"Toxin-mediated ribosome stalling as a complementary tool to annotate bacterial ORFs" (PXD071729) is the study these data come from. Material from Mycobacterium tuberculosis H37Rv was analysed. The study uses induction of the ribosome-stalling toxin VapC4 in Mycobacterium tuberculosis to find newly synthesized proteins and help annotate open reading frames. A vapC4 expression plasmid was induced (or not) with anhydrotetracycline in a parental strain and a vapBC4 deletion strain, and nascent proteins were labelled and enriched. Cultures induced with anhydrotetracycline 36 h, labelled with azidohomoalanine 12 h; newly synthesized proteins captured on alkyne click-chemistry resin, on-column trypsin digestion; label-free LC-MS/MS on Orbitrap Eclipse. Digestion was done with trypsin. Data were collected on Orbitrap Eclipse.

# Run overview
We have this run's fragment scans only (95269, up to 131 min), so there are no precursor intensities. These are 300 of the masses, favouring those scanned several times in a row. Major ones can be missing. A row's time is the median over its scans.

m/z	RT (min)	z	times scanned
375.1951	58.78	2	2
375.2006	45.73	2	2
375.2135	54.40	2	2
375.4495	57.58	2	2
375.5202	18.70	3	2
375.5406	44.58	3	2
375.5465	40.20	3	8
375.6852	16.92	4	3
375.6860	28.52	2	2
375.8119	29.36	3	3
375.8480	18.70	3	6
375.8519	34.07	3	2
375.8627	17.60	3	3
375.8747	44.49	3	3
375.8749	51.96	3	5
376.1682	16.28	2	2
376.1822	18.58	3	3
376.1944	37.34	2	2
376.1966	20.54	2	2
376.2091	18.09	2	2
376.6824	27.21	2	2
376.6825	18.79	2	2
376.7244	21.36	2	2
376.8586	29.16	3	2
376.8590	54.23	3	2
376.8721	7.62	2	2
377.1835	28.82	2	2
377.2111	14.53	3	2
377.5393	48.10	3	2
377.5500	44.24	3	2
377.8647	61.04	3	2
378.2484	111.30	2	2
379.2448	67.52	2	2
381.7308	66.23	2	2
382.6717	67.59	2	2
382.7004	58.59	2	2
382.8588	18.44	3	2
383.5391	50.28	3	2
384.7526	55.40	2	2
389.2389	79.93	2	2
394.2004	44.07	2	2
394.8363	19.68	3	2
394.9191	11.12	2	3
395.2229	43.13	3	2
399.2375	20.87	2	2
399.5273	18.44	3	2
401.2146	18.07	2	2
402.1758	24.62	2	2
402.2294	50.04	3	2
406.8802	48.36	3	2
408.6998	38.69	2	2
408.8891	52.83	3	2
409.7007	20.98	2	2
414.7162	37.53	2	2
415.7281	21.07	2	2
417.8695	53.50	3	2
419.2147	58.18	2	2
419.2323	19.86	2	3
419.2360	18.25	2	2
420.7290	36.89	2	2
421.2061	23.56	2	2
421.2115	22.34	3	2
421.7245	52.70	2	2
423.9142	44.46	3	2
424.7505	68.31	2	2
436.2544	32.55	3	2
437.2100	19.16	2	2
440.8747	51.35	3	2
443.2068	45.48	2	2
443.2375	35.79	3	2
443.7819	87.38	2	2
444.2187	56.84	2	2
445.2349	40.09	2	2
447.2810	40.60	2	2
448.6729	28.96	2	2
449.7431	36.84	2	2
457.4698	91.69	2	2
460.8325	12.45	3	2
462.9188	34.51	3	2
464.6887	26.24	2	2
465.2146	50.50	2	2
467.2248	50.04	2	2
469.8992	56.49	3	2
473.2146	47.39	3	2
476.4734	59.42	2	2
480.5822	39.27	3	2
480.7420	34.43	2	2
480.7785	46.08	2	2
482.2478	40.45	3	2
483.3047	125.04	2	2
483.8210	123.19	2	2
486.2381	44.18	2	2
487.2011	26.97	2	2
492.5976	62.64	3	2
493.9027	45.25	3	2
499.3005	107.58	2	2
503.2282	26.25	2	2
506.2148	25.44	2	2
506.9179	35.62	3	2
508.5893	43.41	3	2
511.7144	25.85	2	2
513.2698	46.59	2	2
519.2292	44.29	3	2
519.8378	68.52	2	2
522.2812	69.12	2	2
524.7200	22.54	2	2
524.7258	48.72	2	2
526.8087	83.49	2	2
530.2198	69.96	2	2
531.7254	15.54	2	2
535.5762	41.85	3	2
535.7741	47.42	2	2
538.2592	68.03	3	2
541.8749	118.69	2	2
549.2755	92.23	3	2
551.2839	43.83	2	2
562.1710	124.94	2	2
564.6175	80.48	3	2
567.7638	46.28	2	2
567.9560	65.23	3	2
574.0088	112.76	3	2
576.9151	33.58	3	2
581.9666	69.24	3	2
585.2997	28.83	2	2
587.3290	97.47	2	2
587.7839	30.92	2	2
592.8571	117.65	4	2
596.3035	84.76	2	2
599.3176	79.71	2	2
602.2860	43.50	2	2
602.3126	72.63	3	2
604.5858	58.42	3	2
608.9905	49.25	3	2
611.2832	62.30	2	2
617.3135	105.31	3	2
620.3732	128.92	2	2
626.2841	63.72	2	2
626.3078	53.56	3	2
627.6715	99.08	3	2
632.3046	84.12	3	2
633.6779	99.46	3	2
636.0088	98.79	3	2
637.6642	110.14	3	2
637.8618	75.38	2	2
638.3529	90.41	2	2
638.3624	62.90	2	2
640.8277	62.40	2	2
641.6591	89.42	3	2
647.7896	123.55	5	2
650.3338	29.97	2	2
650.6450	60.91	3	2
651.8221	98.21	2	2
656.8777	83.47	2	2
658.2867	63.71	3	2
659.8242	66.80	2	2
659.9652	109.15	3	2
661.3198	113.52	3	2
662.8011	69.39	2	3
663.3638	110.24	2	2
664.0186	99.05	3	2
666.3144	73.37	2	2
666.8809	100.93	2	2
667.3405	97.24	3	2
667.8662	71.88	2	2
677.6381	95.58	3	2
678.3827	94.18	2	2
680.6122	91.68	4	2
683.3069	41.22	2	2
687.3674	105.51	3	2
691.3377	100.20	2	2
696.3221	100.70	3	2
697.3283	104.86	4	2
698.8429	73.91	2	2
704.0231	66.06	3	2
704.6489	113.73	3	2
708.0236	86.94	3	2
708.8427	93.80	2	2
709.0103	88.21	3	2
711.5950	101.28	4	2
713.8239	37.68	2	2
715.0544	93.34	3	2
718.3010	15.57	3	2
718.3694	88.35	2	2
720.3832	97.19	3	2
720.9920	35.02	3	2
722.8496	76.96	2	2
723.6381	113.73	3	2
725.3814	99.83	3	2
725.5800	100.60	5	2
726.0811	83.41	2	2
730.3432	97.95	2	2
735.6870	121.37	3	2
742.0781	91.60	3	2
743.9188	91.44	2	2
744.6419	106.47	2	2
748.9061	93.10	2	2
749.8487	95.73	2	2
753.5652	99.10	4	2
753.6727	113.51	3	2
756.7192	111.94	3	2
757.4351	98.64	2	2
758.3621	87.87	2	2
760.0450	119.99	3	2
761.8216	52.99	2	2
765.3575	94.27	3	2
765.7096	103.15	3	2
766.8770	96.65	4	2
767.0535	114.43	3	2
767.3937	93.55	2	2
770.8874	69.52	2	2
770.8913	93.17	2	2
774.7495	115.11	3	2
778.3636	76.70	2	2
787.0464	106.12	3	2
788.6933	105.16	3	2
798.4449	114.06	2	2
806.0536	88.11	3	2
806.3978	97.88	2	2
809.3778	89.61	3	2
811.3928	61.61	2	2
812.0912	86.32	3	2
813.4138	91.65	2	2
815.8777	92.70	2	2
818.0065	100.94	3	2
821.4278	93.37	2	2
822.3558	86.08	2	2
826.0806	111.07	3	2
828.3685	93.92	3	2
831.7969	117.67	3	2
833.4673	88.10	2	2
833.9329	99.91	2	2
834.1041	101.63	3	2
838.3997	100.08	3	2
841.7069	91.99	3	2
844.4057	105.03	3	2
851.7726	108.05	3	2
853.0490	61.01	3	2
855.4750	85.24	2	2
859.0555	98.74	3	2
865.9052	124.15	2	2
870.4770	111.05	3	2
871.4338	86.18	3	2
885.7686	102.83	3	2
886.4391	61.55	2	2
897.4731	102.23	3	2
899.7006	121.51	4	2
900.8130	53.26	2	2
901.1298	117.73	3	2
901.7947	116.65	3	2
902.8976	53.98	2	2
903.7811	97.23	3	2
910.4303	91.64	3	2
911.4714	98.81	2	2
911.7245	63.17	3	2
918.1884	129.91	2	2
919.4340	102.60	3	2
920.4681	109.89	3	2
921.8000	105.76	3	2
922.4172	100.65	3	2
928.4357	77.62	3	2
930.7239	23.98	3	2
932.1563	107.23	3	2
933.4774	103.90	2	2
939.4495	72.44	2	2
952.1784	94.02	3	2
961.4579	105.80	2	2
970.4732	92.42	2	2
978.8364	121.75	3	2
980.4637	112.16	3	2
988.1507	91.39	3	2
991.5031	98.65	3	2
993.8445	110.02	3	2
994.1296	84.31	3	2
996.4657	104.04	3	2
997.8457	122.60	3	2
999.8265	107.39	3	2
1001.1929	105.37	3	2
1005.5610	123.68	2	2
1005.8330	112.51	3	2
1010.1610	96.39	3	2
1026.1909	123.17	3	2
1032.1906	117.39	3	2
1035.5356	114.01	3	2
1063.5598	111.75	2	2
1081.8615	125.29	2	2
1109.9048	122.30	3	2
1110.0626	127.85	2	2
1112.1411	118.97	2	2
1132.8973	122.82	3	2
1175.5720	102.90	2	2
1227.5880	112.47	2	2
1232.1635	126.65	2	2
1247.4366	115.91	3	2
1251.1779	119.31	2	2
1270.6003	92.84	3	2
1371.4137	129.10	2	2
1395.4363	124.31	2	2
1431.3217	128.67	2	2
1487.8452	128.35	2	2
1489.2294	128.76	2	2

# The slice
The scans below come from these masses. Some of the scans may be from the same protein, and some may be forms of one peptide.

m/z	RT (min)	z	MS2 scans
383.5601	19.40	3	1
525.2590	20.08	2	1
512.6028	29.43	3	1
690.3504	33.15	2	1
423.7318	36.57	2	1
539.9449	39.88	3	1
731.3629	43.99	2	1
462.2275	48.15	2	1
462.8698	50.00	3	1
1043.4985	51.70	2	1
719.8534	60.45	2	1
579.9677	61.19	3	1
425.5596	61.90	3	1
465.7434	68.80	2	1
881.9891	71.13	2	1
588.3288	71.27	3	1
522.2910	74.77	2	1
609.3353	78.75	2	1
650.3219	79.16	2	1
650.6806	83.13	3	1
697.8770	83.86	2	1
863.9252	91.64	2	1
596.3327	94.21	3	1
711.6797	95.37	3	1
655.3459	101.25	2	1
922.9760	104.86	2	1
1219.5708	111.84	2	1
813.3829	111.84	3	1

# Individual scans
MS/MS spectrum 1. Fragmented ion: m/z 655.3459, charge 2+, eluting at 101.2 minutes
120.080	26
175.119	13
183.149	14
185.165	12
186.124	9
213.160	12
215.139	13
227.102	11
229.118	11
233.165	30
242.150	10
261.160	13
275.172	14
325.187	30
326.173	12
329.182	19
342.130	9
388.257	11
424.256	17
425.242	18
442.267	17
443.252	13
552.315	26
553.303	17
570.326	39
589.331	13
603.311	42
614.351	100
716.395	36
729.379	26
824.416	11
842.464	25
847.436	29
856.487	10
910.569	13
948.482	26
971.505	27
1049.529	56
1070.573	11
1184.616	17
Ranked matches: {"LFTTMLGELER": "99%"}
From: Steroid 3-ketoacyl-CoA thiolase FadA6 (fadA6, I6XHJ3)
What each peak is:
120.080	26	immonium F
175.119	13	y1+
183.149	14	?
185.165	12	?
186.124	9	?
213.160	12	?
215.139	13	?
227.102	11	?
229.118	11	?
233.165	30	a2+
242.150	10	?
261.160	13	b2+
275.172	14	?
325.187	30	?
326.173	12	?
329.182	19	?
342.130	9	?
388.257	11	?
424.256	17	?
425.242	18	?
442.267	17	?
443.252	13	?
552.315	26	?
553.303	17	?
570.326	39	?
589.331	13	?
603.311	42	y5+
614.351	100	?
716.395	36	y6+
729.379	26	?
824.416	11	?
842.464	25	?
847.436	29	y7+
856.487	10	?
910.569	13	?
948.482	26	y8+
971.505	27	?
1049.529	56	y9+
1070.573	11	?
1184.616	17	?

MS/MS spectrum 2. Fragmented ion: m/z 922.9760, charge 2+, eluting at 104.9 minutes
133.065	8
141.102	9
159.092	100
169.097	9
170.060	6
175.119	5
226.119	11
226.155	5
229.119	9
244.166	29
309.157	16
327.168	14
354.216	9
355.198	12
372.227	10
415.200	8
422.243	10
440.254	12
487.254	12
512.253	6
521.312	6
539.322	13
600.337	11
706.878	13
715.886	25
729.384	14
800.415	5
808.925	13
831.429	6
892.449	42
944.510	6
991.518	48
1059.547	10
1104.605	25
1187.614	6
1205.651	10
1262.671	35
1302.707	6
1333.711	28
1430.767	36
Ranked matches: {"LDWPAGTIVYEIDQPK": "99%"}
From: Putative S-adenosyl-L-methionine-dependent methyltransferase Rv0146 (Rv0146, P9WFJ3)
What each peak is:
133.065	8	?
141.102	9	int(PA-CO)
159.092	100	immonium W
169.097	9	int(PA)
170.060	6	?
175.119	5	?
226.119	11	int(QP)
226.155	5	y2-H2O+
229.119	9	b2+
244.166	29	y2+
309.157	16	?
327.168	14	int(PAGT)
354.216	9	y3-H2O+
355.198	12	y3-NH3+
372.227	10	y3+
415.200	8	b3+
422.243	10	?
440.254	12	int(PAGTI)
487.254	12	y4+
512.253	6	b4+
521.312	6	?
539.322	13	int(PAGTIV)
600.337	11	y5+
706.878	13	y13-H2O++
715.886	25	y13++
729.384	14	y6+
800.415	5	y14-NH3++
808.925	13	y14++
831.429	6	?
892.449	42	y7+
944.510	6	?
991.518	48	y8+
1059.547	10	?
1104.605	25	y9+
1187.614	6	?
1205.651	10	y10+
1262.671	35	y11+
1302.707	6	?
1333.711	28	y12+
1430.767	36	y13+

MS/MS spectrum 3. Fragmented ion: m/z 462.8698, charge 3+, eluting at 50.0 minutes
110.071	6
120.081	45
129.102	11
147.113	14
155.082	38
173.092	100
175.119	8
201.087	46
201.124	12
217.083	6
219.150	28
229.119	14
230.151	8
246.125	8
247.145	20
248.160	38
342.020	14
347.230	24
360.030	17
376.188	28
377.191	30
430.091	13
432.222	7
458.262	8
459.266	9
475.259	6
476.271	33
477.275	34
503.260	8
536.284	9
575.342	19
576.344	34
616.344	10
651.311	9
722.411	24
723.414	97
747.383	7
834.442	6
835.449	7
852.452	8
Ranked matches: {"DEEEHMLAEAGR": "90%"}
From: DNA polymerase III subunit gamma/tau (dnaX, P9WNT9)
What each peak is:
110.071	6	immonium H
120.081	45	?
129.102	11	?
147.113	14	?
155.082	38	?
173.092	100	?
175.119	8	y1+
201.087	46	?
201.124	12	?
217.083	6	a2+
219.150	28	?
229.119	14	?
230.151	8	?
246.125	8	?
247.145	20	?
248.160	38	?
342.020	14	?
347.230	24	?
360.030	17	?
376.188	28	?
377.191	30	?
430.091	13	?
432.222	7	y4+
458.262	8	?
459.266	9	?
475.259	6	?
476.271	33	?
477.275	34	?
503.260	8	y5+
536.284	9	?
575.342	19	?
576.344	34	?
616.344	10	y6+
651.311	9	?
722.411	24	?
723.414	97	?
747.383	7	y7+
834.442	6	?
835.449	7	?
852.452	8	?

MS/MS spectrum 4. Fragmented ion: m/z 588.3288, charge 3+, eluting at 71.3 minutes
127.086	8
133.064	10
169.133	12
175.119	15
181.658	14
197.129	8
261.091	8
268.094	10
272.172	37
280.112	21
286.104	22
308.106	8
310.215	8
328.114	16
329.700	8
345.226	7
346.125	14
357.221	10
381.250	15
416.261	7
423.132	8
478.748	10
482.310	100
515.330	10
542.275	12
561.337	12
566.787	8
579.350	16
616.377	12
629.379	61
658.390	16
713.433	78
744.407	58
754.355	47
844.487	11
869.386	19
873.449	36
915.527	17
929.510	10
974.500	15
Ranked matches: {"PVLAPTPASSEPTVAAVR": "99%"}
From: DNA polymerase III subunit gamma/tau (dnaX, P9WNT9)
What each peak is:
127.086	8	?
133.064	10	?
169.133	12	a2+
175.119	15	y1+
181.658	14	?
197.129	8	b2+
261.091	8	?
268.094	10	?
272.172	37	?
280.112	21	?
286.104	22	?
308.106	8	?
310.215	8	b3+
328.114	16	?
329.700	8	?
345.226	7	y3+
346.125	14	?
357.221	10	y7++
381.250	15	b4+
416.261	7	y4+
423.132	8	?
478.748	10	?
482.310	100	?
515.330	10	y5+
542.275	12	?
561.337	12	b6-H2O+
566.787	8	?
579.350	16	b6+
616.377	12	y6+
629.379	61	?
658.390	16	b7-H2O+
713.433	78	y7+
744.407	58	?
754.355	47	?
844.487	11	?
869.386	19	?
873.449	36	?
915.527	17	?
929.510	10	y9+
974.500	15	?

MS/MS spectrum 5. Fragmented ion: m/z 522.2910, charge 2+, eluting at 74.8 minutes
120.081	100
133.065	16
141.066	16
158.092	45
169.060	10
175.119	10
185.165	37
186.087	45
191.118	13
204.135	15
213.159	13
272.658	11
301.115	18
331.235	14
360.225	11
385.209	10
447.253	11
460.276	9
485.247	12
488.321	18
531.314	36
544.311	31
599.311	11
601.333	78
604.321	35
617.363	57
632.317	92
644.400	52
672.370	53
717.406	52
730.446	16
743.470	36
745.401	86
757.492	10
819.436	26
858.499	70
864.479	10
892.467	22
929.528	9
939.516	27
Ranked matches: {"NADVLAEALK": "99%"}
From: DNA polymerase III subunit gamma/tau (dnaX, P9WNT9)
What each peak is:
120.081	100	?
133.065	16	?
141.066	16	?
158.092	45	a2+
169.060	10	b2-NH3+
175.119	10	?
185.165	37	?
186.087	45	b2+
191.118	13	?
204.135	15	?
213.159	13	?
272.658	11	?
301.115	18	b3+
331.235	14	y3+
360.225	11	?
385.209	10	int(LAEA)
447.253	11	?
460.276	9	y4+
485.247	12	?
488.321	18	?
531.314	36	y5+
544.311	31	?
599.311	11	?
601.333	78	?
604.321	35	?
617.363	57	?
632.317	92	?
644.400	52	y6+
672.370	53	?
717.406	52	?
730.446	16	?
743.470	36	y7+
745.401	86	?
757.492	10	?
819.436	26	?
858.499	70	y8+
864.479	10	?
892.467	22	?
929.528	9	y9+
939.516	27	?
Another precursor seems to contribute: RPSGSFIFAGPSGVGK [z=3] - 204.135 (y2+), 360.225 (y4+), 485.247 (b5+), 544.311 (y6+), 601.333 (y7+), 632.317 (b6+), 672.370 (y8+), 745.401 (b7+), 819.436 (y9+), 892.467 (b8+)

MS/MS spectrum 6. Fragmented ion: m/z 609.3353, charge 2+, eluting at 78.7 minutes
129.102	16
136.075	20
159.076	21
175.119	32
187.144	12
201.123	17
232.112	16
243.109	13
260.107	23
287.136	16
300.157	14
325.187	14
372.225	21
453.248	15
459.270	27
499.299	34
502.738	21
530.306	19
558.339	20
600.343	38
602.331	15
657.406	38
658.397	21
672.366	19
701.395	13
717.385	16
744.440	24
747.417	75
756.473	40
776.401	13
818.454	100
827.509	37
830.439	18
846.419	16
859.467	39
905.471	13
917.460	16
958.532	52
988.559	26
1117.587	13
Ranked matches: {"TGAGLAFTPGGLR": "99%"}
From: Uncharacterized HTH-type transcriptional regulator Rv0377 (Rv0377, P9WMF7)
What each peak is:
129.102	16	?
136.075	20	?
159.076	21	b2+
175.119	32	y1+
187.144	12	?
201.123	17	?
232.112	16	?
243.109	13	?
260.107	23	?
287.136	16	b4+
300.157	14	?
325.187	14	int(PGGL)
372.225	21	?
453.248	15	b6-H2O+
459.270	27	?
499.299	34	y5+
502.738	21	?
530.306	19	y11++
558.339	20	?
600.343	38	y6+
602.331	15	?
657.406	38	?
658.397	21	?
672.366	19	?
701.395	13	?
717.385	16	?
744.440	24	?
747.417	75	y7+
756.473	40	?
776.401	13	?
818.454	100	y8+
827.509	37	?
830.439	18	?
846.419	16	?
859.467	39	?
905.471	13	?
917.460	16	?
958.532	52	?
988.559	26	y10+
1117.587	13	?
Another precursor seems to contribute: AGNFAVVVGINR [z=2] - 243.109 (b3+), 459.270 (y4+), 558.339 (y5+), 657.406 (y6+), 756.473 (y7+), 827.509 (y8+)

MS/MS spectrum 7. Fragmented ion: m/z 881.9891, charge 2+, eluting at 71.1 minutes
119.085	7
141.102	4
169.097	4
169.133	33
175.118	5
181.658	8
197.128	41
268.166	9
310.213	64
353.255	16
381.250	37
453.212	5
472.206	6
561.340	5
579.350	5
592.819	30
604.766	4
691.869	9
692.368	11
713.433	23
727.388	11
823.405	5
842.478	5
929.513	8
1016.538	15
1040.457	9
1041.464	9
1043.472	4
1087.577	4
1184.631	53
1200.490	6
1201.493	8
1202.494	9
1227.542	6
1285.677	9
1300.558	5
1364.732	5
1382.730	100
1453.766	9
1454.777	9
Same neutral mass as scan 4, at another charge and at about the same time. Shared peaks include scan 4's b2+, b3+, b4+, b6+, y1+, y7+ and y9+.
Ranked matches: {"PVLAPTPASSEPTVAAVR": "99%"}
From: DNA polymerase III subunit gamma/tau (dnaX, P9WNT9)
What each peak is:
119.085	7	?
141.102	4	int(AP-CO)
169.097	4	int(AP)
169.133	33	a2+
175.118	5	y1+
181.658	8	?
197.128	41	b2+
268.166	9	?
310.213	64	b3+
353.255	16	a4+
381.250	37	b4+
453.212	5	?
472.206	6	int(PASSE)
561.340	5	b6-H2O+
579.350	5	b6+
592.819	30	y12++
604.766	4	?
691.869	9	y14++
692.368	11	y14++ M+1
713.433	23	y7+
727.388	11	y15++
823.405	5	?
842.478	5	y8+
929.513	8	y9+
1016.538	15	y10+
1040.457	9	?
1041.464	9	?
1043.472	4	?
1087.577	4	y11+
1184.631	53	y12+
1200.490	6	?
1201.493	8	?
1202.494	9	?
1227.542	6	?
1285.677	9	y13+
1300.558	5	?
1364.732	5	y14-H2O+
1382.730	100	y14+
1453.766	9	y15+
1454.777	9	y15+ M+1

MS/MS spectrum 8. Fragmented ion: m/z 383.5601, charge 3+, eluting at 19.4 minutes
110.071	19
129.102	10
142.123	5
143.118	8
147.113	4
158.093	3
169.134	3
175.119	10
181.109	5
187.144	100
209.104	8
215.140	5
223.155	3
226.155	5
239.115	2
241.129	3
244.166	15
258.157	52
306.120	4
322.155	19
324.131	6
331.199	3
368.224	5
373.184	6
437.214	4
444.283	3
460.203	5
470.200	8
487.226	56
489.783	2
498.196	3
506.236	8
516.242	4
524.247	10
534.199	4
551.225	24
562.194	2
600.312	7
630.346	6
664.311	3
Ranked matches: {"AVKDHGLRPR": "45%"}
From: Steroid 3-ketoacyl-CoA thiolase FadA6 (fadA6, I6XHJ3), if the peptide is right
What each peak is:
110.071	19	immonium H
129.102	10	?
142.123	5	?
143.118	8	a2+
147.113	4	?
158.093	3	y1-NH3+
169.134	3	?
175.119	10	y1+
181.109	5	?
187.144	100	?
209.104	8	?
215.140	5	?
223.155	3	?
226.155	5	?
239.115	2	?
241.129	3	?
244.166	15	?
258.157	52	?
306.120	4	?
322.155	19	?
324.131	6	?
331.199	3	?
368.224	5	y6++
373.184	6	?
437.214	4	?
444.283	3	?
460.203	5	?
470.200	8	?
487.226	56	?
489.783	2	y8++
498.196	3	?
506.236	8	?
516.242	4	?
524.247	10	?
534.199	4	?
551.225	24	?
562.194	2	?
600.312	7	?
630.346	6	?
664.311	3	?
Another precursor seems to contribute: HADLSPK [z=2] - 147.113 (y1+), 209.104 (b2+), 244.166 (y2+), 324.131 (b3+), 331.199 (y3+), 437.214 (b4+), 444.283 (y4+), 524.247 (b5+), 630.346 (y6+)

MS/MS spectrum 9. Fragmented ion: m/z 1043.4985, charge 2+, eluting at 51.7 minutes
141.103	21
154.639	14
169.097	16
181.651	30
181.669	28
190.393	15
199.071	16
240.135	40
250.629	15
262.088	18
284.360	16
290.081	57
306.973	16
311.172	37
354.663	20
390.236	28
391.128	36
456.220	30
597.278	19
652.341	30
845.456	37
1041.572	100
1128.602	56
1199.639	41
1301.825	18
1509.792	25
Ranked matches: {"C(+57.02)ETGEPAAAASPVGGGANVATAK": "90%"}
From: DNA polymerase III subunit gamma/tau (dnaX, P9WNT9)
What each peak is:
141.103	21	int(PA-CO)
154.639	14	?
169.097	16	int(PA)
181.651	30	?
181.669	28	?
190.393	15	?
199.071	16	?
240.135	40	int(PAA)
250.629	15	?
262.088	18	a2+
284.360	16	?
290.081	57	b2+
306.973	16	?
311.172	37	int(PAAA)
354.663	20	?
390.236	28	y4+
391.128	36	b3+
456.220	30	?
597.278	19	?
652.341	30	?
845.456	37	y10+
1041.572	100	y12+
1128.602	56	y13+
1199.639	41	y14+
1301.825	18	?
1509.792	25	y18+

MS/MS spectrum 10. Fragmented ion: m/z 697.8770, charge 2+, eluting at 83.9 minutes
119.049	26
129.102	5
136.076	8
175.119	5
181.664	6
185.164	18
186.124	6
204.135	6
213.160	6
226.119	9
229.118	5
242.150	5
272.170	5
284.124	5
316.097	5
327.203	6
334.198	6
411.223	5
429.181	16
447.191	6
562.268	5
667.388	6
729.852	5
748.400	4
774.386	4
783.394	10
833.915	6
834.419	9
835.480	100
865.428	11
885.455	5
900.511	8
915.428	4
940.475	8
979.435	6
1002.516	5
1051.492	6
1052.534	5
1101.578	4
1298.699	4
Ranked matches: {"LDMSIPAPQAVPR": "99%"}
From: DNA polymerase III subunit gamma/tau (dnaX, P9WNT9)
What each peak is:
119.049	26	?
129.102	5	?
136.076	8	?
175.119	5	y1+
181.664	6	?
185.164	18	?
186.124	6	?
204.135	6	?
213.160	6	?
226.119	9	?
229.118	5	b2+
242.150	5	?
272.170	5	y2+
284.124	5	?
316.097	5	?
327.203	6	?
334.198	6	y6++
411.223	5	?
429.181	16	b4-H2O+
447.191	6	b4+
562.268	5	?
667.388	6	y6+
729.852	5	?
748.400	4	?
774.386	4	?
783.394	10	?
833.915	6	?
834.419	9	?
835.480	100	y8+
865.428	11	?
885.455	5	?
900.511	8	?
915.428	4	?
940.475	8	?
979.435	6	?
1002.516	5	?
1051.492	6	?
1052.534	5	?
1101.578	4	?
1298.699	4	?

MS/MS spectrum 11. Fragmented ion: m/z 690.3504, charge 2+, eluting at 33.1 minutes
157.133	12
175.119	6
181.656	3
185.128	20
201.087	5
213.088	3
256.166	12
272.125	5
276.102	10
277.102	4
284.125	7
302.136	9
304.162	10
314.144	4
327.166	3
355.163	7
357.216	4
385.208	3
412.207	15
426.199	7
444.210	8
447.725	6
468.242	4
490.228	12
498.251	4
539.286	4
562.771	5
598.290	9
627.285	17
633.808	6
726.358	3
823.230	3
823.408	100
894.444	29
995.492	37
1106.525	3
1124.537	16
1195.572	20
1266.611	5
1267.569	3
Ranked matches: {"IAAETAPVHGEER": "99%"}
From: Putative S-adenosyl-L-methionine-dependent methyltransferase Rv0146 (Rv0146, P9WFJ3)
What each peak is:
157.133	12	a2+
175.119	6	y1+
181.656	3	?
185.128	20	b2+
201.087	5	int(AE)
213.088	3	?
256.166	12	b3+
272.125	5	int(AAE)
276.102	10	?
277.102	4	?
284.125	7	int(AET-H2O)
302.136	9	int(AET)
304.162	10	y2+
314.144	4	?
327.166	3	?
355.163	7	y6-NH3++
357.216	4	a4+
385.208	3	b4+
412.207	15	y7++
426.199	7	?
444.210	8	?
447.725	6	y8++
468.242	4	b5-H2O+
490.228	12	y4+
498.251	4	y9++
539.286	4	b6-H2O+
562.771	5	y10++
598.290	9	y11++
627.285	17	y5+
633.808	6	y12++
726.358	3	y6+
823.230	3	?
823.408	100	y7+
894.444	29	y8+
995.492	37	y9+
1106.525	3	y10-H2O+
1124.537	16	y10+
1195.572	20	y11+
1266.611	5	y12+
1267.569	3	?

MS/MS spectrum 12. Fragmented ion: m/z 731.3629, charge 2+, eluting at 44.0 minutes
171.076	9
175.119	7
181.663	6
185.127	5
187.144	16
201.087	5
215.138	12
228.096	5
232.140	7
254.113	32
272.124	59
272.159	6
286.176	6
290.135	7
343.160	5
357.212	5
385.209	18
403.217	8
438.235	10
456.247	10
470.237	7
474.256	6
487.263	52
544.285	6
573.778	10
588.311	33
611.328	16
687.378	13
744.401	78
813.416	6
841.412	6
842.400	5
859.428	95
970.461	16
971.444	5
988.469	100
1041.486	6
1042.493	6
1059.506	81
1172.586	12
Ranked matches: {"STTLAEN(+0.98)GVTPSAGR": "99%"}
From: Putative S-adenosyl-L-methionine-dependent methyltransferase Rv0146 (Rv0146, P9WFJ3)
What each peak is:
171.076	9	b2-H2O+
175.119	7	y1+
181.663	6	?
185.127	5	int(LA)
187.144	16	int(TL-CO)
201.087	5	int(AE)
215.138	12	int(TL)
228.096	5	?
232.140	7	y2+
254.113	32	?
272.124	59	b3-H2O+
272.159	6	?
286.176	6	int(TLA)
290.135	7	b3+
343.160	5	?
357.212	5	?
385.209	18	b4-H2O+
403.217	8	b4+
438.235	10	?
456.247	10	b5-H2O+
470.237	7	y5-NH3+
474.256	6	b5+
487.263	52	y5+
544.285	6	?
573.778	10	?
588.311	33	y6+
611.328	16	?
687.378	13	y7+
744.401	78	y8+
813.416	6	?
841.412	6	y9-H2O+
842.400	5	y9-NH3+
859.428	95	y9+
970.461	16	y10-H2O+
971.444	5	y10-NH3+
988.469	100	y10+
1041.486	6	y11-H2O+
1042.493	6	y11-H2O+ M+1
1059.506	81	y11+
1172.586	12	y12+

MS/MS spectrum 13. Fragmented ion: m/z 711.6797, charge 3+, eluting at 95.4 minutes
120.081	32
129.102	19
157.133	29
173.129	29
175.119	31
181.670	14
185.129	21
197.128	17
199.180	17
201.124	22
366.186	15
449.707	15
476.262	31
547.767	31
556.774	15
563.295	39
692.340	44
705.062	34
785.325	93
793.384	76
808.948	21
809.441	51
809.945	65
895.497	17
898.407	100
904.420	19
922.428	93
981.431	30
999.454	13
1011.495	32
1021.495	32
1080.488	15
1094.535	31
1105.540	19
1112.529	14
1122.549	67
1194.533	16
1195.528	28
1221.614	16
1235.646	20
Ranked matches: {"AGHFENEIITVETESGPFR": "99%"}
From: Steroid 3-ketoacyl-CoA thiolase FadA6 (fadA6, I6XHJ3)
What each peak is:
120.081	32	immonium F
129.102	19	?
157.133	29	?
173.129	29	int(TV-CO)
175.119	31	y1+
181.670	14	?
185.129	21	?
197.128	17	?
199.180	17	?
201.124	22	int(TV)
366.186	15	?
449.707	15	b8++
476.262	31	y4+
547.767	31	b10-H2O++
556.774	15	b10++
563.295	39	y5+
692.340	44	y6+
705.062	34	?
785.325	93	b7+
793.384	76	y7+
808.948	21	?
809.441	51	?
809.945	65	?
895.497	17	?
898.407	100	b8+
904.420	19	y8-H2O+
922.428	93	y8+
981.431	30	?
999.454	13	?
1011.495	32	b9+
1021.495	32	y9+
1080.488	15	?
1094.535	31	b10-H2O+
1105.540	19	?
1112.529	14	b10+
1122.549	67	y10+
1194.533	16	?
1195.528	28	?
1221.614	16	?
1235.646	20	y11+

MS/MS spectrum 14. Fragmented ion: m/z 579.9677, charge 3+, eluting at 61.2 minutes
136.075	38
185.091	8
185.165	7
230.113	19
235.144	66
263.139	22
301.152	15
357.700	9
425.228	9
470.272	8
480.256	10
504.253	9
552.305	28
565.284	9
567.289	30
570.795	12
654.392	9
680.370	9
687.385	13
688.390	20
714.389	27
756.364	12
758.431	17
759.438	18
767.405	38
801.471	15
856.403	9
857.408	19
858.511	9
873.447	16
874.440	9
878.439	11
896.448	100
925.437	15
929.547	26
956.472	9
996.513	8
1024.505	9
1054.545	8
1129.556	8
Ranked matches: {"PRVDDDAVGVPLTGNGR": "60%"}
From: Steroid 3-ketoacyl-CoA thiolase FadA6 (fadA6, I6XHJ3), if the peptide is right
What each peak is:
136.075	38	?
185.091	8	?
185.165	7	?
230.113	19	?
235.144	66	?
263.139	22	?
301.152	15	?
357.700	9	y7++
425.228	9	?
470.272	8	?
480.256	10	?
504.253	9	y5+
552.305	28	?
565.284	9	?
567.289	30	?
570.795	12	?
654.392	9	?
680.370	9	?
687.385	13	?
688.390	20	?
714.389	27	y7+
756.364	12	?
758.431	17	?
759.438	18	?
767.405	38	?
801.471	15	?
856.403	9	?
857.408	19	?
858.511	9	?
873.447	16	?
874.440	9	?
878.439	11	?
896.448	100	?
925.437	15	b9+
929.547	26	?
956.472	9	?
996.513	8	a10+
1024.505	9	b10+
1054.545	8	?
1129.556	8	?

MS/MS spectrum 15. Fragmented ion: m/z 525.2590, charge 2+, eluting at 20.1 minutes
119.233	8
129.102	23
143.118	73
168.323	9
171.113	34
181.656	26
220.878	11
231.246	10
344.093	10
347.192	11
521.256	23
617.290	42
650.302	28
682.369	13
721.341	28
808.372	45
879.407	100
Ranked matches: {"AVASAESSAEK": "99%"}
From: histidine kinase (phoR, P71815)
What each peak is:
119.233	8	?
129.102	23	y1-H2O+
143.118	73	a2+
168.323	9	?
171.113	34	b2+
181.656	26	?
220.878	11	?
231.246	10	?
344.093	10	?
347.192	11	y3+
521.256	23	y5+
617.290	42	?
650.302	28	y6+
682.369	13	?
721.341	28	y7+
808.372	45	y8+
879.407	100	y9+

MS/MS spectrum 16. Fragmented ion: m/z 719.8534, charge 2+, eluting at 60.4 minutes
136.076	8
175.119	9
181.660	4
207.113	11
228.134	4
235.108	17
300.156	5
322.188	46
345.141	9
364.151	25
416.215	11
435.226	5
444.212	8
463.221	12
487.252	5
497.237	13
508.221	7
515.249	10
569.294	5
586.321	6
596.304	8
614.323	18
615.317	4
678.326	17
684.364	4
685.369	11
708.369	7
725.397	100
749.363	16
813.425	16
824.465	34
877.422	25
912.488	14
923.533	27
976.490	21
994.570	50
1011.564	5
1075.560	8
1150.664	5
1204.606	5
Ranked matches: {"YAEVVQAGLGEM(+15.99)R": "99%"}
From: DNA polymerase III subunit gamma/tau (dnaX, P9WNT9)
What each peak is:
136.076	8	immonium Y
175.119	9	y1+
181.660	4	?
207.113	11	a2+
228.134	4	int(GLG)
235.108	17	b2+
300.156	5	int(AEV)
322.188	46	?
345.141	9	?
364.151	25	b3+
416.215	11	?
435.226	5	a4+
444.212	8	?
463.221	12	b4+
487.252	5	?
497.237	13	?
508.221	7	y4+
515.249	10	?
569.294	5	?
586.321	6	?
596.304	8	?
614.323	18	?
615.317	4	?
678.326	17	y6+
684.364	4	?
685.369	11	y7-CH4SO+
708.369	7	?
725.397	100	?
749.363	16	y7+
813.425	16	y8-CH4SO+
824.465	34	?
877.422	25	y8+
912.488	14	y9-CH4SO+
923.533	27	?
976.490	21	y9+
994.570	50	?
1011.564	5	y10-CH4SO+
1075.560	8	y10+
1150.664	5	?
1204.606	5	y11+
Another precursor seems to contribute: TGEGVAVVPPEQVR [z=2] - 345.141 (b4+), 444.212 (b5+), 515.249 (b6+), 725.397 (y6+), 824.465 (y7+), 923.533 (y8+), 994.570 (y9+), 1150.664 (y11+)

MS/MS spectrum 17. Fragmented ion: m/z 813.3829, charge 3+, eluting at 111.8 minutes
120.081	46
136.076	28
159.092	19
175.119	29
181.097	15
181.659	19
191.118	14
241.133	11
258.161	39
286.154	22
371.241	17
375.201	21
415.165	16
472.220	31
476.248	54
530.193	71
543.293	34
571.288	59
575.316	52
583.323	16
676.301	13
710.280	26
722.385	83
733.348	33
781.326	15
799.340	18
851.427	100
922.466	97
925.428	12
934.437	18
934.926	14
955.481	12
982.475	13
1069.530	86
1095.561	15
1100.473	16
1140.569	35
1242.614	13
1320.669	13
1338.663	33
Ranked matches: {"WVEGVPMADDPTAFAEFVTAER": "99%"}
From: Putative S-adenosyl-L-methionine-dependent methyltransferase Rv0146 (Rv0146, P9WFJ3)
What each peak is:
120.081	46	immonium F
136.076	28	?
159.092	19	immonium W
175.119	29	y1+
181.097	15	?
181.659	19	?
191.118	14	?
241.133	11	?
258.161	39	a2+
286.154	22	b2+
371.241	17	?
375.201	21	y3+
415.165	16	int(PMAD)
472.220	31	b4+
476.248	54	y4+
530.193	71	int(PMADD)
543.293	34	a5+
571.288	59	b5+
575.316	52	y5+
583.323	16	?
676.301	13	?
710.280	26	?
722.385	83	y6+
733.348	33	?
781.326	15	?
799.340	18	?
851.427	100	y7+
922.466	97	y8+
925.428	12	y17-H2O++
934.437	18	y17++
934.926	14	?
955.481	12	?
982.475	13	?
1069.530	86	y9+
1095.561	15	?
1100.473	16	b10+
1140.569	35	y10+
1242.614	13	?
1320.669	13	y12-H2O+
1338.663	33	y12+

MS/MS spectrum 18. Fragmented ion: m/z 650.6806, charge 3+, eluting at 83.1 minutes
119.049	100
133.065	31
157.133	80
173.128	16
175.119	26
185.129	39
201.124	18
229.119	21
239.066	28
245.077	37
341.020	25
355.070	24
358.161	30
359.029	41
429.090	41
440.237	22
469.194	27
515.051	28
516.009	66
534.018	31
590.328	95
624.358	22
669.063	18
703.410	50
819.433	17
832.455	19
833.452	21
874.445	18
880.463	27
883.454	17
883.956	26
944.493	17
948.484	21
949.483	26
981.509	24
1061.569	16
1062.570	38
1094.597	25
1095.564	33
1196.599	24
Ranked matches: {"ALEDNTLVLTHESAPLAR": "90%"}
From: DNA polymerase III subunit gamma/tau (dnaX, P9WNT9)
What each peak is:
119.049	100	?
133.065	31	?
157.133	80	a2+
173.128	16	?
175.119	26	y1+
185.129	39	b2+
201.124	18	?
229.119	21	?
239.066	28	?
245.077	37	?
341.020	25	?
355.070	24	?
358.161	30	?
359.029	41	?
429.090	41	?
440.237	22	?
469.194	27	?
515.051	28	?
516.009	66	?
534.018	31	?
590.328	95	?
624.358	22	?
669.063	18	?
703.410	50	?
819.433	17	?
832.455	19	?
833.452	21	?
874.445	18	y16-H2O++
880.463	27	y8+
883.454	17	y16++
883.956	26	y16++ M+1
944.493	17	?
948.484	21	?
949.483	26	?
981.509	24	y9+
1061.569	16	?
1062.570	38	?
1094.597	25	y10+
1095.564	33	?
1196.599	24	?

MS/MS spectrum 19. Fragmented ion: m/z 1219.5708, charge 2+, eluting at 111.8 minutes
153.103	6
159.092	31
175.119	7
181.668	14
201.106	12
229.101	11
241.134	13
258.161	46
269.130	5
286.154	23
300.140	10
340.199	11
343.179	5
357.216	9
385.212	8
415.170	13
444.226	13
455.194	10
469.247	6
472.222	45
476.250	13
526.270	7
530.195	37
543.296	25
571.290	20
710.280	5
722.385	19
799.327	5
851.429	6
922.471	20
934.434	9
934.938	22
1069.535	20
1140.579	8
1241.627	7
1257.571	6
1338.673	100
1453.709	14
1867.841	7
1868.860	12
Same neutral mass as scan 17, in a different charge state and at about the same time. The peaks in common include that scan's y4+, y6+, y7+, y8+, y9+, y10+, y12+ and y17++.
Ranked matches: {"WVEGVPMADDPTAFAEFVTAER": "98%"}
From: Putative S-adenosyl-L-methionine-dependent methyltransferase Rv0146 (Rv0146, P9WFJ3)
What each peak is:
153.103	6	?
159.092	31	immonium W
175.119	7	y1+
181.668	14	?
201.106	12	int(PM-CO)
229.101	11	int(PM)
241.134	13	?
258.161	46	a2+
269.130	5	?
286.154	23	b2+
300.140	10	int(PMA)
340.199	11	?
343.179	5	?
357.216	9	?
385.212	8	int(VEGV)
415.170	13	?
444.226	13	a4+
455.194	10	?
469.247	6	?
472.222	45	b4+
476.250	13	y4+
526.270	7	?
530.195	37	int(PMADD)
543.296	25	a5+
571.290	20	b5+
710.280	5	?
722.385	19	y6+
799.327	5	?
851.429	6	y7+
922.471	20	y8+
934.434	9	y17++
934.938	22	?
1069.535	20	y9+
1140.579	8	y10+
1241.627	7	y11+
1257.571	6	?
1338.673	100	y12+
1453.709	14	y13+
1867.841	7	y17+
1868.860	12	y17+ M+1

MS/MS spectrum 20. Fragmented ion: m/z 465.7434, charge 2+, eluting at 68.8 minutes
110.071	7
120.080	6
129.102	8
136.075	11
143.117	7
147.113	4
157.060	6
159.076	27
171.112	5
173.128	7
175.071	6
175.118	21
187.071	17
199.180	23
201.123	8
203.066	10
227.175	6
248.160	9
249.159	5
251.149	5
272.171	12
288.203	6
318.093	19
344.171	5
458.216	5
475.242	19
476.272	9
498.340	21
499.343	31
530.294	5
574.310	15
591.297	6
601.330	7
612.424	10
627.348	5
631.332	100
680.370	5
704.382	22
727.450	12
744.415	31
Ranked matches: {"DALGVNWR": "99%"}
From: DNA polymerase III subunit gamma/tau (dnaX, P9WNT9)
What each peak is:
110.071	7	?
120.080	6	?
129.102	8	?
136.075	11	?
143.117	7	int(LG-CO)
147.113	4	?
157.060	6	?
159.076	27	a2+
171.112	5	int(LG)
173.128	7	?
175.071	6	?
175.118	21	y1+
187.071	17	b2+
199.180	23	?
201.123	8	?
203.066	10	?
227.175	6	?
248.160	9	?
249.159	5	?
251.149	5	?
272.171	12	?
288.203	6	?
318.093	19	?
344.171	5	y2-NH3+
458.216	5	y3-NH3+
475.242	19	y3+
476.272	9	?
498.340	21	?
499.343	31	?
530.294	5	?
574.310	15	y4+
591.297	6	?
601.330	7	?
612.424	10	?
627.348	5	?
631.332	100	y5+
680.370	5	?
704.382	22	?
727.450	12	?
744.415	31	y6+

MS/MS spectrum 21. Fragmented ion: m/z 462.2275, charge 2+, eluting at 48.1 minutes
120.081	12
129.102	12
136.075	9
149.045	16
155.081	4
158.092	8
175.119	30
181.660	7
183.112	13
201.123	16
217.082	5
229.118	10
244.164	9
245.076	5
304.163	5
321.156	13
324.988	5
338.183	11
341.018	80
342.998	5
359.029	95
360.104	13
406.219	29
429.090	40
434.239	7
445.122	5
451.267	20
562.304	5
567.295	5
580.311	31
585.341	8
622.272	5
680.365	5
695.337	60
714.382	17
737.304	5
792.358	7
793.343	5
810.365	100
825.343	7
Ranked matches: {"IDDELYR": "99%"}
From: Antitoxin VapB43 (vapB43, P9WL41)
What each peak is:
120.081	12	?
129.102	12	?
136.075	9	immonium Y
149.045	16	?
155.081	4	?
158.092	8	y1-NH3+
175.119	30	y1+
181.660	7	?
183.112	13	?
201.123	16	a2+
217.082	5	int(DE-CO)
229.118	10	b2+
244.164	9	?
245.076	5	int(DE)
304.163	5	?
321.156	13	y2-NH3+
324.988	5	?
338.183	11	y2+
341.018	80	?
342.998	5	?
359.029	95	?
360.104	13	int(DDE)
406.219	29	?
429.090	40	?
434.239	7	y3-NH3+
445.122	5	?
451.267	20	y3+
562.304	5	y4-H2O+
567.295	5	?
580.311	31	y4+
585.341	8	?
622.272	5	?
680.365	5	?
695.337	60	y5+
714.382	17	?
737.304	5	?
792.358	7	y6-H2O+
793.343	5	y6-NH3+
810.365	100	y6+
825.343	7	?

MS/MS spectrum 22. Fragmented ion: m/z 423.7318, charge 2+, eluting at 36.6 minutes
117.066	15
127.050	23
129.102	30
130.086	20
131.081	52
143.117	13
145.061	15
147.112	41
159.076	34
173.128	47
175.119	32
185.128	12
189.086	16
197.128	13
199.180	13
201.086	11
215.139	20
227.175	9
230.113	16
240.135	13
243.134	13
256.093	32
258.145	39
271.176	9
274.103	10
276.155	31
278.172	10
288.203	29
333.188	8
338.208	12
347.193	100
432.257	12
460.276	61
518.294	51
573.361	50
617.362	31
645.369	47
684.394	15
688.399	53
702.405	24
Ranked matches: {"GSELIAEK": "99%"}
From: Steroid 3-ketoacyl-CoA thiolase FadA6 (fadA6, I6XHJ3)
What each peak is:
117.066	15	a2+
127.050	23	b2-H2O+
129.102	30	y1-H2O+
130.086	20	y1-NH3+
131.081	52	?
143.117	13	?
145.061	15	b2+
147.112	41	y1+
159.076	34	?
173.128	47	?
175.119	32	?
185.128	12	int(IA)
189.086	16	?
197.128	13	?
199.180	13	int(LI-CO)
201.086	11	int(AE)
215.139	20	int(EL-CO)
227.175	9	int(LI)
230.113	16	?
240.135	13	?
243.134	13	int(EL)
256.093	32	b3-H2O+
258.145	39	y2-H2O+
271.176	9	?
274.103	10	b3+
276.155	31	y2+
278.172	10	?
288.203	29	?
333.188	8	?
338.208	12	?
347.193	100	y3+
432.257	12	?
460.276	61	y4+
518.294	51	?
573.361	50	y5+
617.362	31	?
645.369	47	?
684.394	15	y6-H2O+
688.399	53	?
702.405	24	y6+

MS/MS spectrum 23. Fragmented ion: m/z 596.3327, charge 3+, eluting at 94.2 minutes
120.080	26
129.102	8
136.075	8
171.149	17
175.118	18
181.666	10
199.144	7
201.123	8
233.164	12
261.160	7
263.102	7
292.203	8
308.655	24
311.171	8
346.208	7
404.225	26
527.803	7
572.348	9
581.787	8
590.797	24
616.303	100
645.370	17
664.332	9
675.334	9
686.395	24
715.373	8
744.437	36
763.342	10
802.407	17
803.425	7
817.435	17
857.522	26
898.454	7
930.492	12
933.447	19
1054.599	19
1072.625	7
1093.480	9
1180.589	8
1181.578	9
Ranked matches: {"FRDLIVLQSVPDAASR": "99%"}
From: DNA polymerase III subunit gamma/tau (dnaX, P9WNT9)
What each peak is:
120.080	26	immonium F
129.102	8	?
136.075	8	?
171.149	17	?
175.118	18	y1+
181.666	10	?
199.144	7	?
201.123	8	?
233.164	12	?
261.160	7	?
263.102	7	?
292.203	8	?
308.655	24	y6++
311.171	8	?
346.208	7	?
404.225	26	y4+
527.803	7	b9-H2O++
572.348	9	?
581.787	8	?
590.797	24	?
616.303	100	y6+
645.370	17	b5+
664.332	9	?
675.334	9	?
686.395	24	?
715.373	8	y7+
744.437	36	b6+
763.342	10	?
802.407	17	y8+
803.425	7	?
817.435	17	?
857.522	26	b7+
898.454	7	?
930.492	12	?
933.447	19	?
1054.599	19	b9-H2O+
1072.625	7	?
1093.480	9	?
1180.589	8	?
1181.578	9	?

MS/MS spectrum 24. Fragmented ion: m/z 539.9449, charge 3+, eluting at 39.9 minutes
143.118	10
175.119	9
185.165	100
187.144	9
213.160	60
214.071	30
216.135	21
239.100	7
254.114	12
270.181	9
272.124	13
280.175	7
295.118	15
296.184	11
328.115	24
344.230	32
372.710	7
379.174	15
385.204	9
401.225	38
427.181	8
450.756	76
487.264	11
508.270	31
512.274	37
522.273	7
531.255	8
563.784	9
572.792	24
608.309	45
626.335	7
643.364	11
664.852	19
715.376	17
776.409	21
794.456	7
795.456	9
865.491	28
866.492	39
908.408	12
Ranked matches: {"STTLAEN(+0.98)GVTPSAGRR": "99%"}
From: Putative S-adenosyl-L-methionine-dependent methyltransferase Rv0146 (Rv0146, P9WFJ3)
What each peak is:
143.118	10	?
175.119	9	y1+
185.165	100	?
187.144	9	?
213.160	60	?
214.071	30	?
216.135	21	?
239.100	7	?
254.114	12	?
270.181	9	?
272.124	13	b3-H2O+
280.175	7	?
295.118	15	?
296.184	11	?
328.115	24	?
344.230	32	?
372.710	7	y7++
379.174	15	?
385.204	9	?
401.225	38	?
427.181	8	?
450.756	76	y9++
487.264	11	?
508.270	31	y10++
512.274	37	?
522.273	7	?
531.255	8	?
563.784	9	y11-H2O++
572.792	24	y11++
608.309	45	y12++
626.335	7	y6-NH3+
643.364	11	y6+
664.852	19	y13++
715.376	17	y14++
776.409	21	?
794.456	7	?
795.456	9	?
865.491	28	?
866.492	39	?
908.408	12	?

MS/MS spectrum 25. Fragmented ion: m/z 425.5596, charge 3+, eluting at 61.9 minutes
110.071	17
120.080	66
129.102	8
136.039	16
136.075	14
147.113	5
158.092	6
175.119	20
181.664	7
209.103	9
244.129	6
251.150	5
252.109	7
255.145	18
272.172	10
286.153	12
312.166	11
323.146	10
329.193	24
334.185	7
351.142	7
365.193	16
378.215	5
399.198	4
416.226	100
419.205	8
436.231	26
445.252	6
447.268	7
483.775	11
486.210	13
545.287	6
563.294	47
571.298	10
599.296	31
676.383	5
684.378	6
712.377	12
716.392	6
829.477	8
Ranked matches: {"INHAYLFSGPR": "99%"}
From: DNA polymerase III subunit gamma/tau (dnaX, P9WNT9)
What each peak is:
110.071	17	immonium H
120.080	66	immonium F
129.102	8	?
136.039	16	?
136.075	14	immonium Y
147.113	5	?
158.092	6	y1-NH3+
175.119	20	y1+
181.664	7	?
209.103	9	int(HA)
244.129	6	?
251.150	5	?
252.109	7	int(NH)
255.145	18	y2-NH3+
272.172	10	y2+
286.153	12	?
312.166	11	y3-NH3+
323.146	10	int(NHA)
329.193	24	y3+
334.185	7	?
351.142	7	?
365.193	16	b3+
378.215	5	?
399.198	4	y4-NH3+
416.226	100	y4+
419.205	8	b4-NH3+
436.231	26	b4+
445.252	6	?
447.268	7	?
483.775	11	?
486.210	13	int(NHAY)
545.287	6	y5-H2O+
563.294	47	y5+
571.298	10	a5+
599.296	31	b5+
676.383	5	y6+
684.378	6	?
712.377	12	b6+
716.392	6	?
829.477	8	?

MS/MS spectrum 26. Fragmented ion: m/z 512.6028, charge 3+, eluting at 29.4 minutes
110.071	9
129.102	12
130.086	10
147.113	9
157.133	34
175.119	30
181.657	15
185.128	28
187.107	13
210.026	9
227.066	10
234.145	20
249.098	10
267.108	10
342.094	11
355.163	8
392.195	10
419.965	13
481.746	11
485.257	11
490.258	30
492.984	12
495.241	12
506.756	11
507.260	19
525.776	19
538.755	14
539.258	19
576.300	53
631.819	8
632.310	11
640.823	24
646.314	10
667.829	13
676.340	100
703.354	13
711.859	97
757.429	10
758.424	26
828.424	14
Relative to scan 11, this peptide measures about 156.10 Da heavier. Recurring here: that scan's b2+ and y1+. Shifted by that mass, divided by the ion's charge: scan 11's y7++ to 490.258 (y8++ here), y8++ to 525.776 (y9++ here), y9++ to 576.300 (y10++ here), y10++ to 640.823 (y11++ here), y11++ to 676.340 (y12++ here).
Ranked matches: {"IAAETAPVHGEERR": "99%"}
From: Putative S-adenosyl-L-methionine-dependent methyltransferase Rv0146 (Rv0146, P9WFJ3)
What each peak is:
110.071	9	immonium H
129.102	12	?
130.086	10	?
147.113	9	?
157.133	34	a2+
175.119	30	y1+
181.657	15	?
185.128	28	b2+
187.107	13	?
210.026	9	?
227.066	10	?
234.145	20	?
249.098	10	?
267.108	10	?
342.094	11	?
355.163	8	?
392.195	10	y6++
419.965	13	?
481.746	11	y8-NH3++
485.257	11	?
490.258	30	y8++
492.984	12	?
495.241	12	?
506.756	11	?
507.260	19	?
525.776	19	y9++
538.755	14	?
539.258	19	?
576.300	53	y10++
631.819	8	y11-H2O++
632.310	11	y11-NH3++
640.823	24	y11++
646.314	10	?
667.829	13	y12-NH3++
676.340	100	y12++
703.354	13	?
711.859	97	y13++
757.429	10	?
758.424	26	?
828.424	14	?

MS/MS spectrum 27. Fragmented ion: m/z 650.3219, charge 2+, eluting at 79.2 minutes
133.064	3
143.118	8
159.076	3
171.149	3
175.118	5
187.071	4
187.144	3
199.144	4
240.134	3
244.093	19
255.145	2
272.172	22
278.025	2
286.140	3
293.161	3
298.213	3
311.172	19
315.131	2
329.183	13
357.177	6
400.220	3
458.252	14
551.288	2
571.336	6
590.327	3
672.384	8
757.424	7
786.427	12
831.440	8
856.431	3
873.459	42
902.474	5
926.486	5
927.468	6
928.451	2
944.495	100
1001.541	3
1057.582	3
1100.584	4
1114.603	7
Ranked matches: {"(-17.03)-QFITDASHELR": "60%"}
From: histidine kinase (phoR, P71815), if the peptide is right
What each peak is:
133.064	3	?
143.118	8	?
159.076	3	?
171.149	3	?
175.118	5	y1+
187.071	4	?
187.144	3	?
199.144	4	?
240.134	3	?
244.093	19	?
255.145	2	?
272.172	22	?
278.025	2	?
286.140	3	?
293.161	3	?
298.213	3	?
311.172	19	?
315.131	2	?
329.183	13	?
357.177	6	?
400.220	3	y3-NH3+
458.252	14	?
551.288	2	?
571.336	6	?
590.327	3	?
672.384	8	?
757.424	7	?
786.427	12	?
831.440	8	?
856.431	3	?
873.459	42	?
902.474	5	?
926.486	5	?
927.468	6	?
928.451	2	y8+
944.495	100	?
1001.541	3	?
1057.582	3	?
1100.584	4	?
1114.603	7	?
Another precursor seems to contribute: ADGIASNTLWPR [z=2] - 187.071 (b2+), 244.093 (b3+), 272.172 (y2+), 357.177 (b4+), 458.252 (y3+), 571.336 (y4+), 672.384 (y5+), 786.427 (y6+), 873.459 (y7+), 944.495 (y8+), 1057.582 (y9+), 1114.603 (y10+)

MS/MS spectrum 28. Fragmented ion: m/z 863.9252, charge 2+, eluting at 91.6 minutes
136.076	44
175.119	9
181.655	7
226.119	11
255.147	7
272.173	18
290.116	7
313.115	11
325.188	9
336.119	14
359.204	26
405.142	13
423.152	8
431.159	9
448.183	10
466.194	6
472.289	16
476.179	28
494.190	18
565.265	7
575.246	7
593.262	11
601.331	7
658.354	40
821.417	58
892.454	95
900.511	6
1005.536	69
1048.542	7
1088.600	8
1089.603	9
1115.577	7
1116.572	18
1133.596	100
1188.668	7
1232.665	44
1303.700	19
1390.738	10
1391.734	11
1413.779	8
Ranked matches: {"DGYSAVQLAYGEISPR selected as M+1": "90%"}
From: Large ribosomal subunit protein uL3 (rplC, P9WH87)
What each peak is:
136.076	44	immonium Y
175.119	9	y1+
181.655	7	?
226.119	11	?
255.147	7	y2-NH3+
272.173	18	y2+
290.116	7	?
313.115	11	?
325.188	9	?
336.119	14	b3+
359.204	26	y3+
405.142	13	b4-H2O+
423.152	8	b4+
431.159	9	?
448.183	10	?
466.194	6	a5+
472.289	16	y4+
476.179	28	b5-H2O+
494.190	18	b5+
565.265	7	a6+
575.246	7	b6-H2O+
593.262	11	b6+
601.331	7	y5+
658.354	40	y6+
821.417	58	y7+
892.454	95	y8+
900.511	6	?
1005.536	69	y9+
1048.542	7	?
1088.600	8	?
1089.603	9	?
1115.577	7	y10-H2O+
1116.572	18	y10-NH3+
1133.596	100	y10+
1188.668	7	?
1232.665	44	y11+
1303.700	19	y12+
1390.738	10	y13+
1391.734	11	y13+ M+1
1413.779	8	?

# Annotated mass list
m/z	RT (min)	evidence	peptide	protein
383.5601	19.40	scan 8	AVKDHGLRPR (only a guess)	fadA6, if the peptide is right
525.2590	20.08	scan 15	AVASAESSAEK	phoR
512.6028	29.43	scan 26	IAAETAPVHGEERR	Rv0146
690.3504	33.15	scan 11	IAAETAPVHGEER	Rv0146
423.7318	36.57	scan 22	GSELIAEK	fadA6
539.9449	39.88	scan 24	STTLAEN(+0.98)GVTPSAGRR	Rv0146
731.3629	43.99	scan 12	STTLAEN(+0.98)GVTPSAGR	Rv0146
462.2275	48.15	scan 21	IDDELYR	vapB43
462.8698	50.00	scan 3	DEEEHMLAEAGR	dnaX
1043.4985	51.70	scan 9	C(+57.02)ETGEPAAAASPVGGGANVATAK	dnaX
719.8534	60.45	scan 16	YAEVVQAGLGEM(+15.99)R	dnaX
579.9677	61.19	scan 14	PRVDDDAVGVPLTGNGR (uncertain)	fadA6, if the peptide is right
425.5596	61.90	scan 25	INHAYLFSGPR	dnaX
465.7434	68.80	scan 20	DALGVNWR	dnaX
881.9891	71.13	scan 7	PVLAPTPASSEPTVAAVR	dnaX
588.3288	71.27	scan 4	PVLAPTPASSEPTVAAVR	dnaX
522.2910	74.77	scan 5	NADVLAEALK	dnaX
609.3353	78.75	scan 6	TGAGLAFTPGGLR	Rv0377
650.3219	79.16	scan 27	(-17.03)-QFITDASHELR (uncertain)	phoR, if the peptide is right
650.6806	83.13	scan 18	ALEDNTLVLTHESAPLAR	dnaX
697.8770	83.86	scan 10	LDMSIPAPQAVPR	dnaX
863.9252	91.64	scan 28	DGYSAVQLAYGEISPR selected as M+1	rplC
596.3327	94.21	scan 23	FRDLIVLQSVPDAASR	dnaX
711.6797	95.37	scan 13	AGHFENEIITVETESGPFR	fadA6
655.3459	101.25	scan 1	LFTTMLGELER	fadA6
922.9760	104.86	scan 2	LDWPAGTIVYEIDQPK	Rv0146
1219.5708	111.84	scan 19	WVEGVPMADDPTAFAEFVTAER	Rv0146
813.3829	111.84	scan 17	WVEGVPMADDPTAFAEFVTAER	Rv0146

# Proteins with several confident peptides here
- Scans 1, 13 and 22: 3 peptides of Steroid 3-ketoacyl-CoA thiolase FadA6 (fadA6, I6XHJ3). These scans cover residues 181-188, 213-231 and 372-382 of its 407 residues. Scans 8 and 14 may belong here too.
- Scans 2, 11, 12, 17, 19, 24 and 26: 6 peptides of Putative S-adenosyl-L-methionine-dependent methyltransferase Rv0146 (Rv0146, P9WFJ3). These scans cover residues 120-135, 141-156, 214-227 and 288-309 of its 310 residues.
- Scans 3, 4, 5, 7, 9, 10, 16, 18, 20, 23 and 25: 10 peptides of DNA polymerase III subunit gamma/tau (dnaX, P9WNT9). These scans cover residues 34-44, 289-304, 332-344, 383-395, 413-430, 458-475, 482-499, 502-524 and 538-549 of its 578 residues.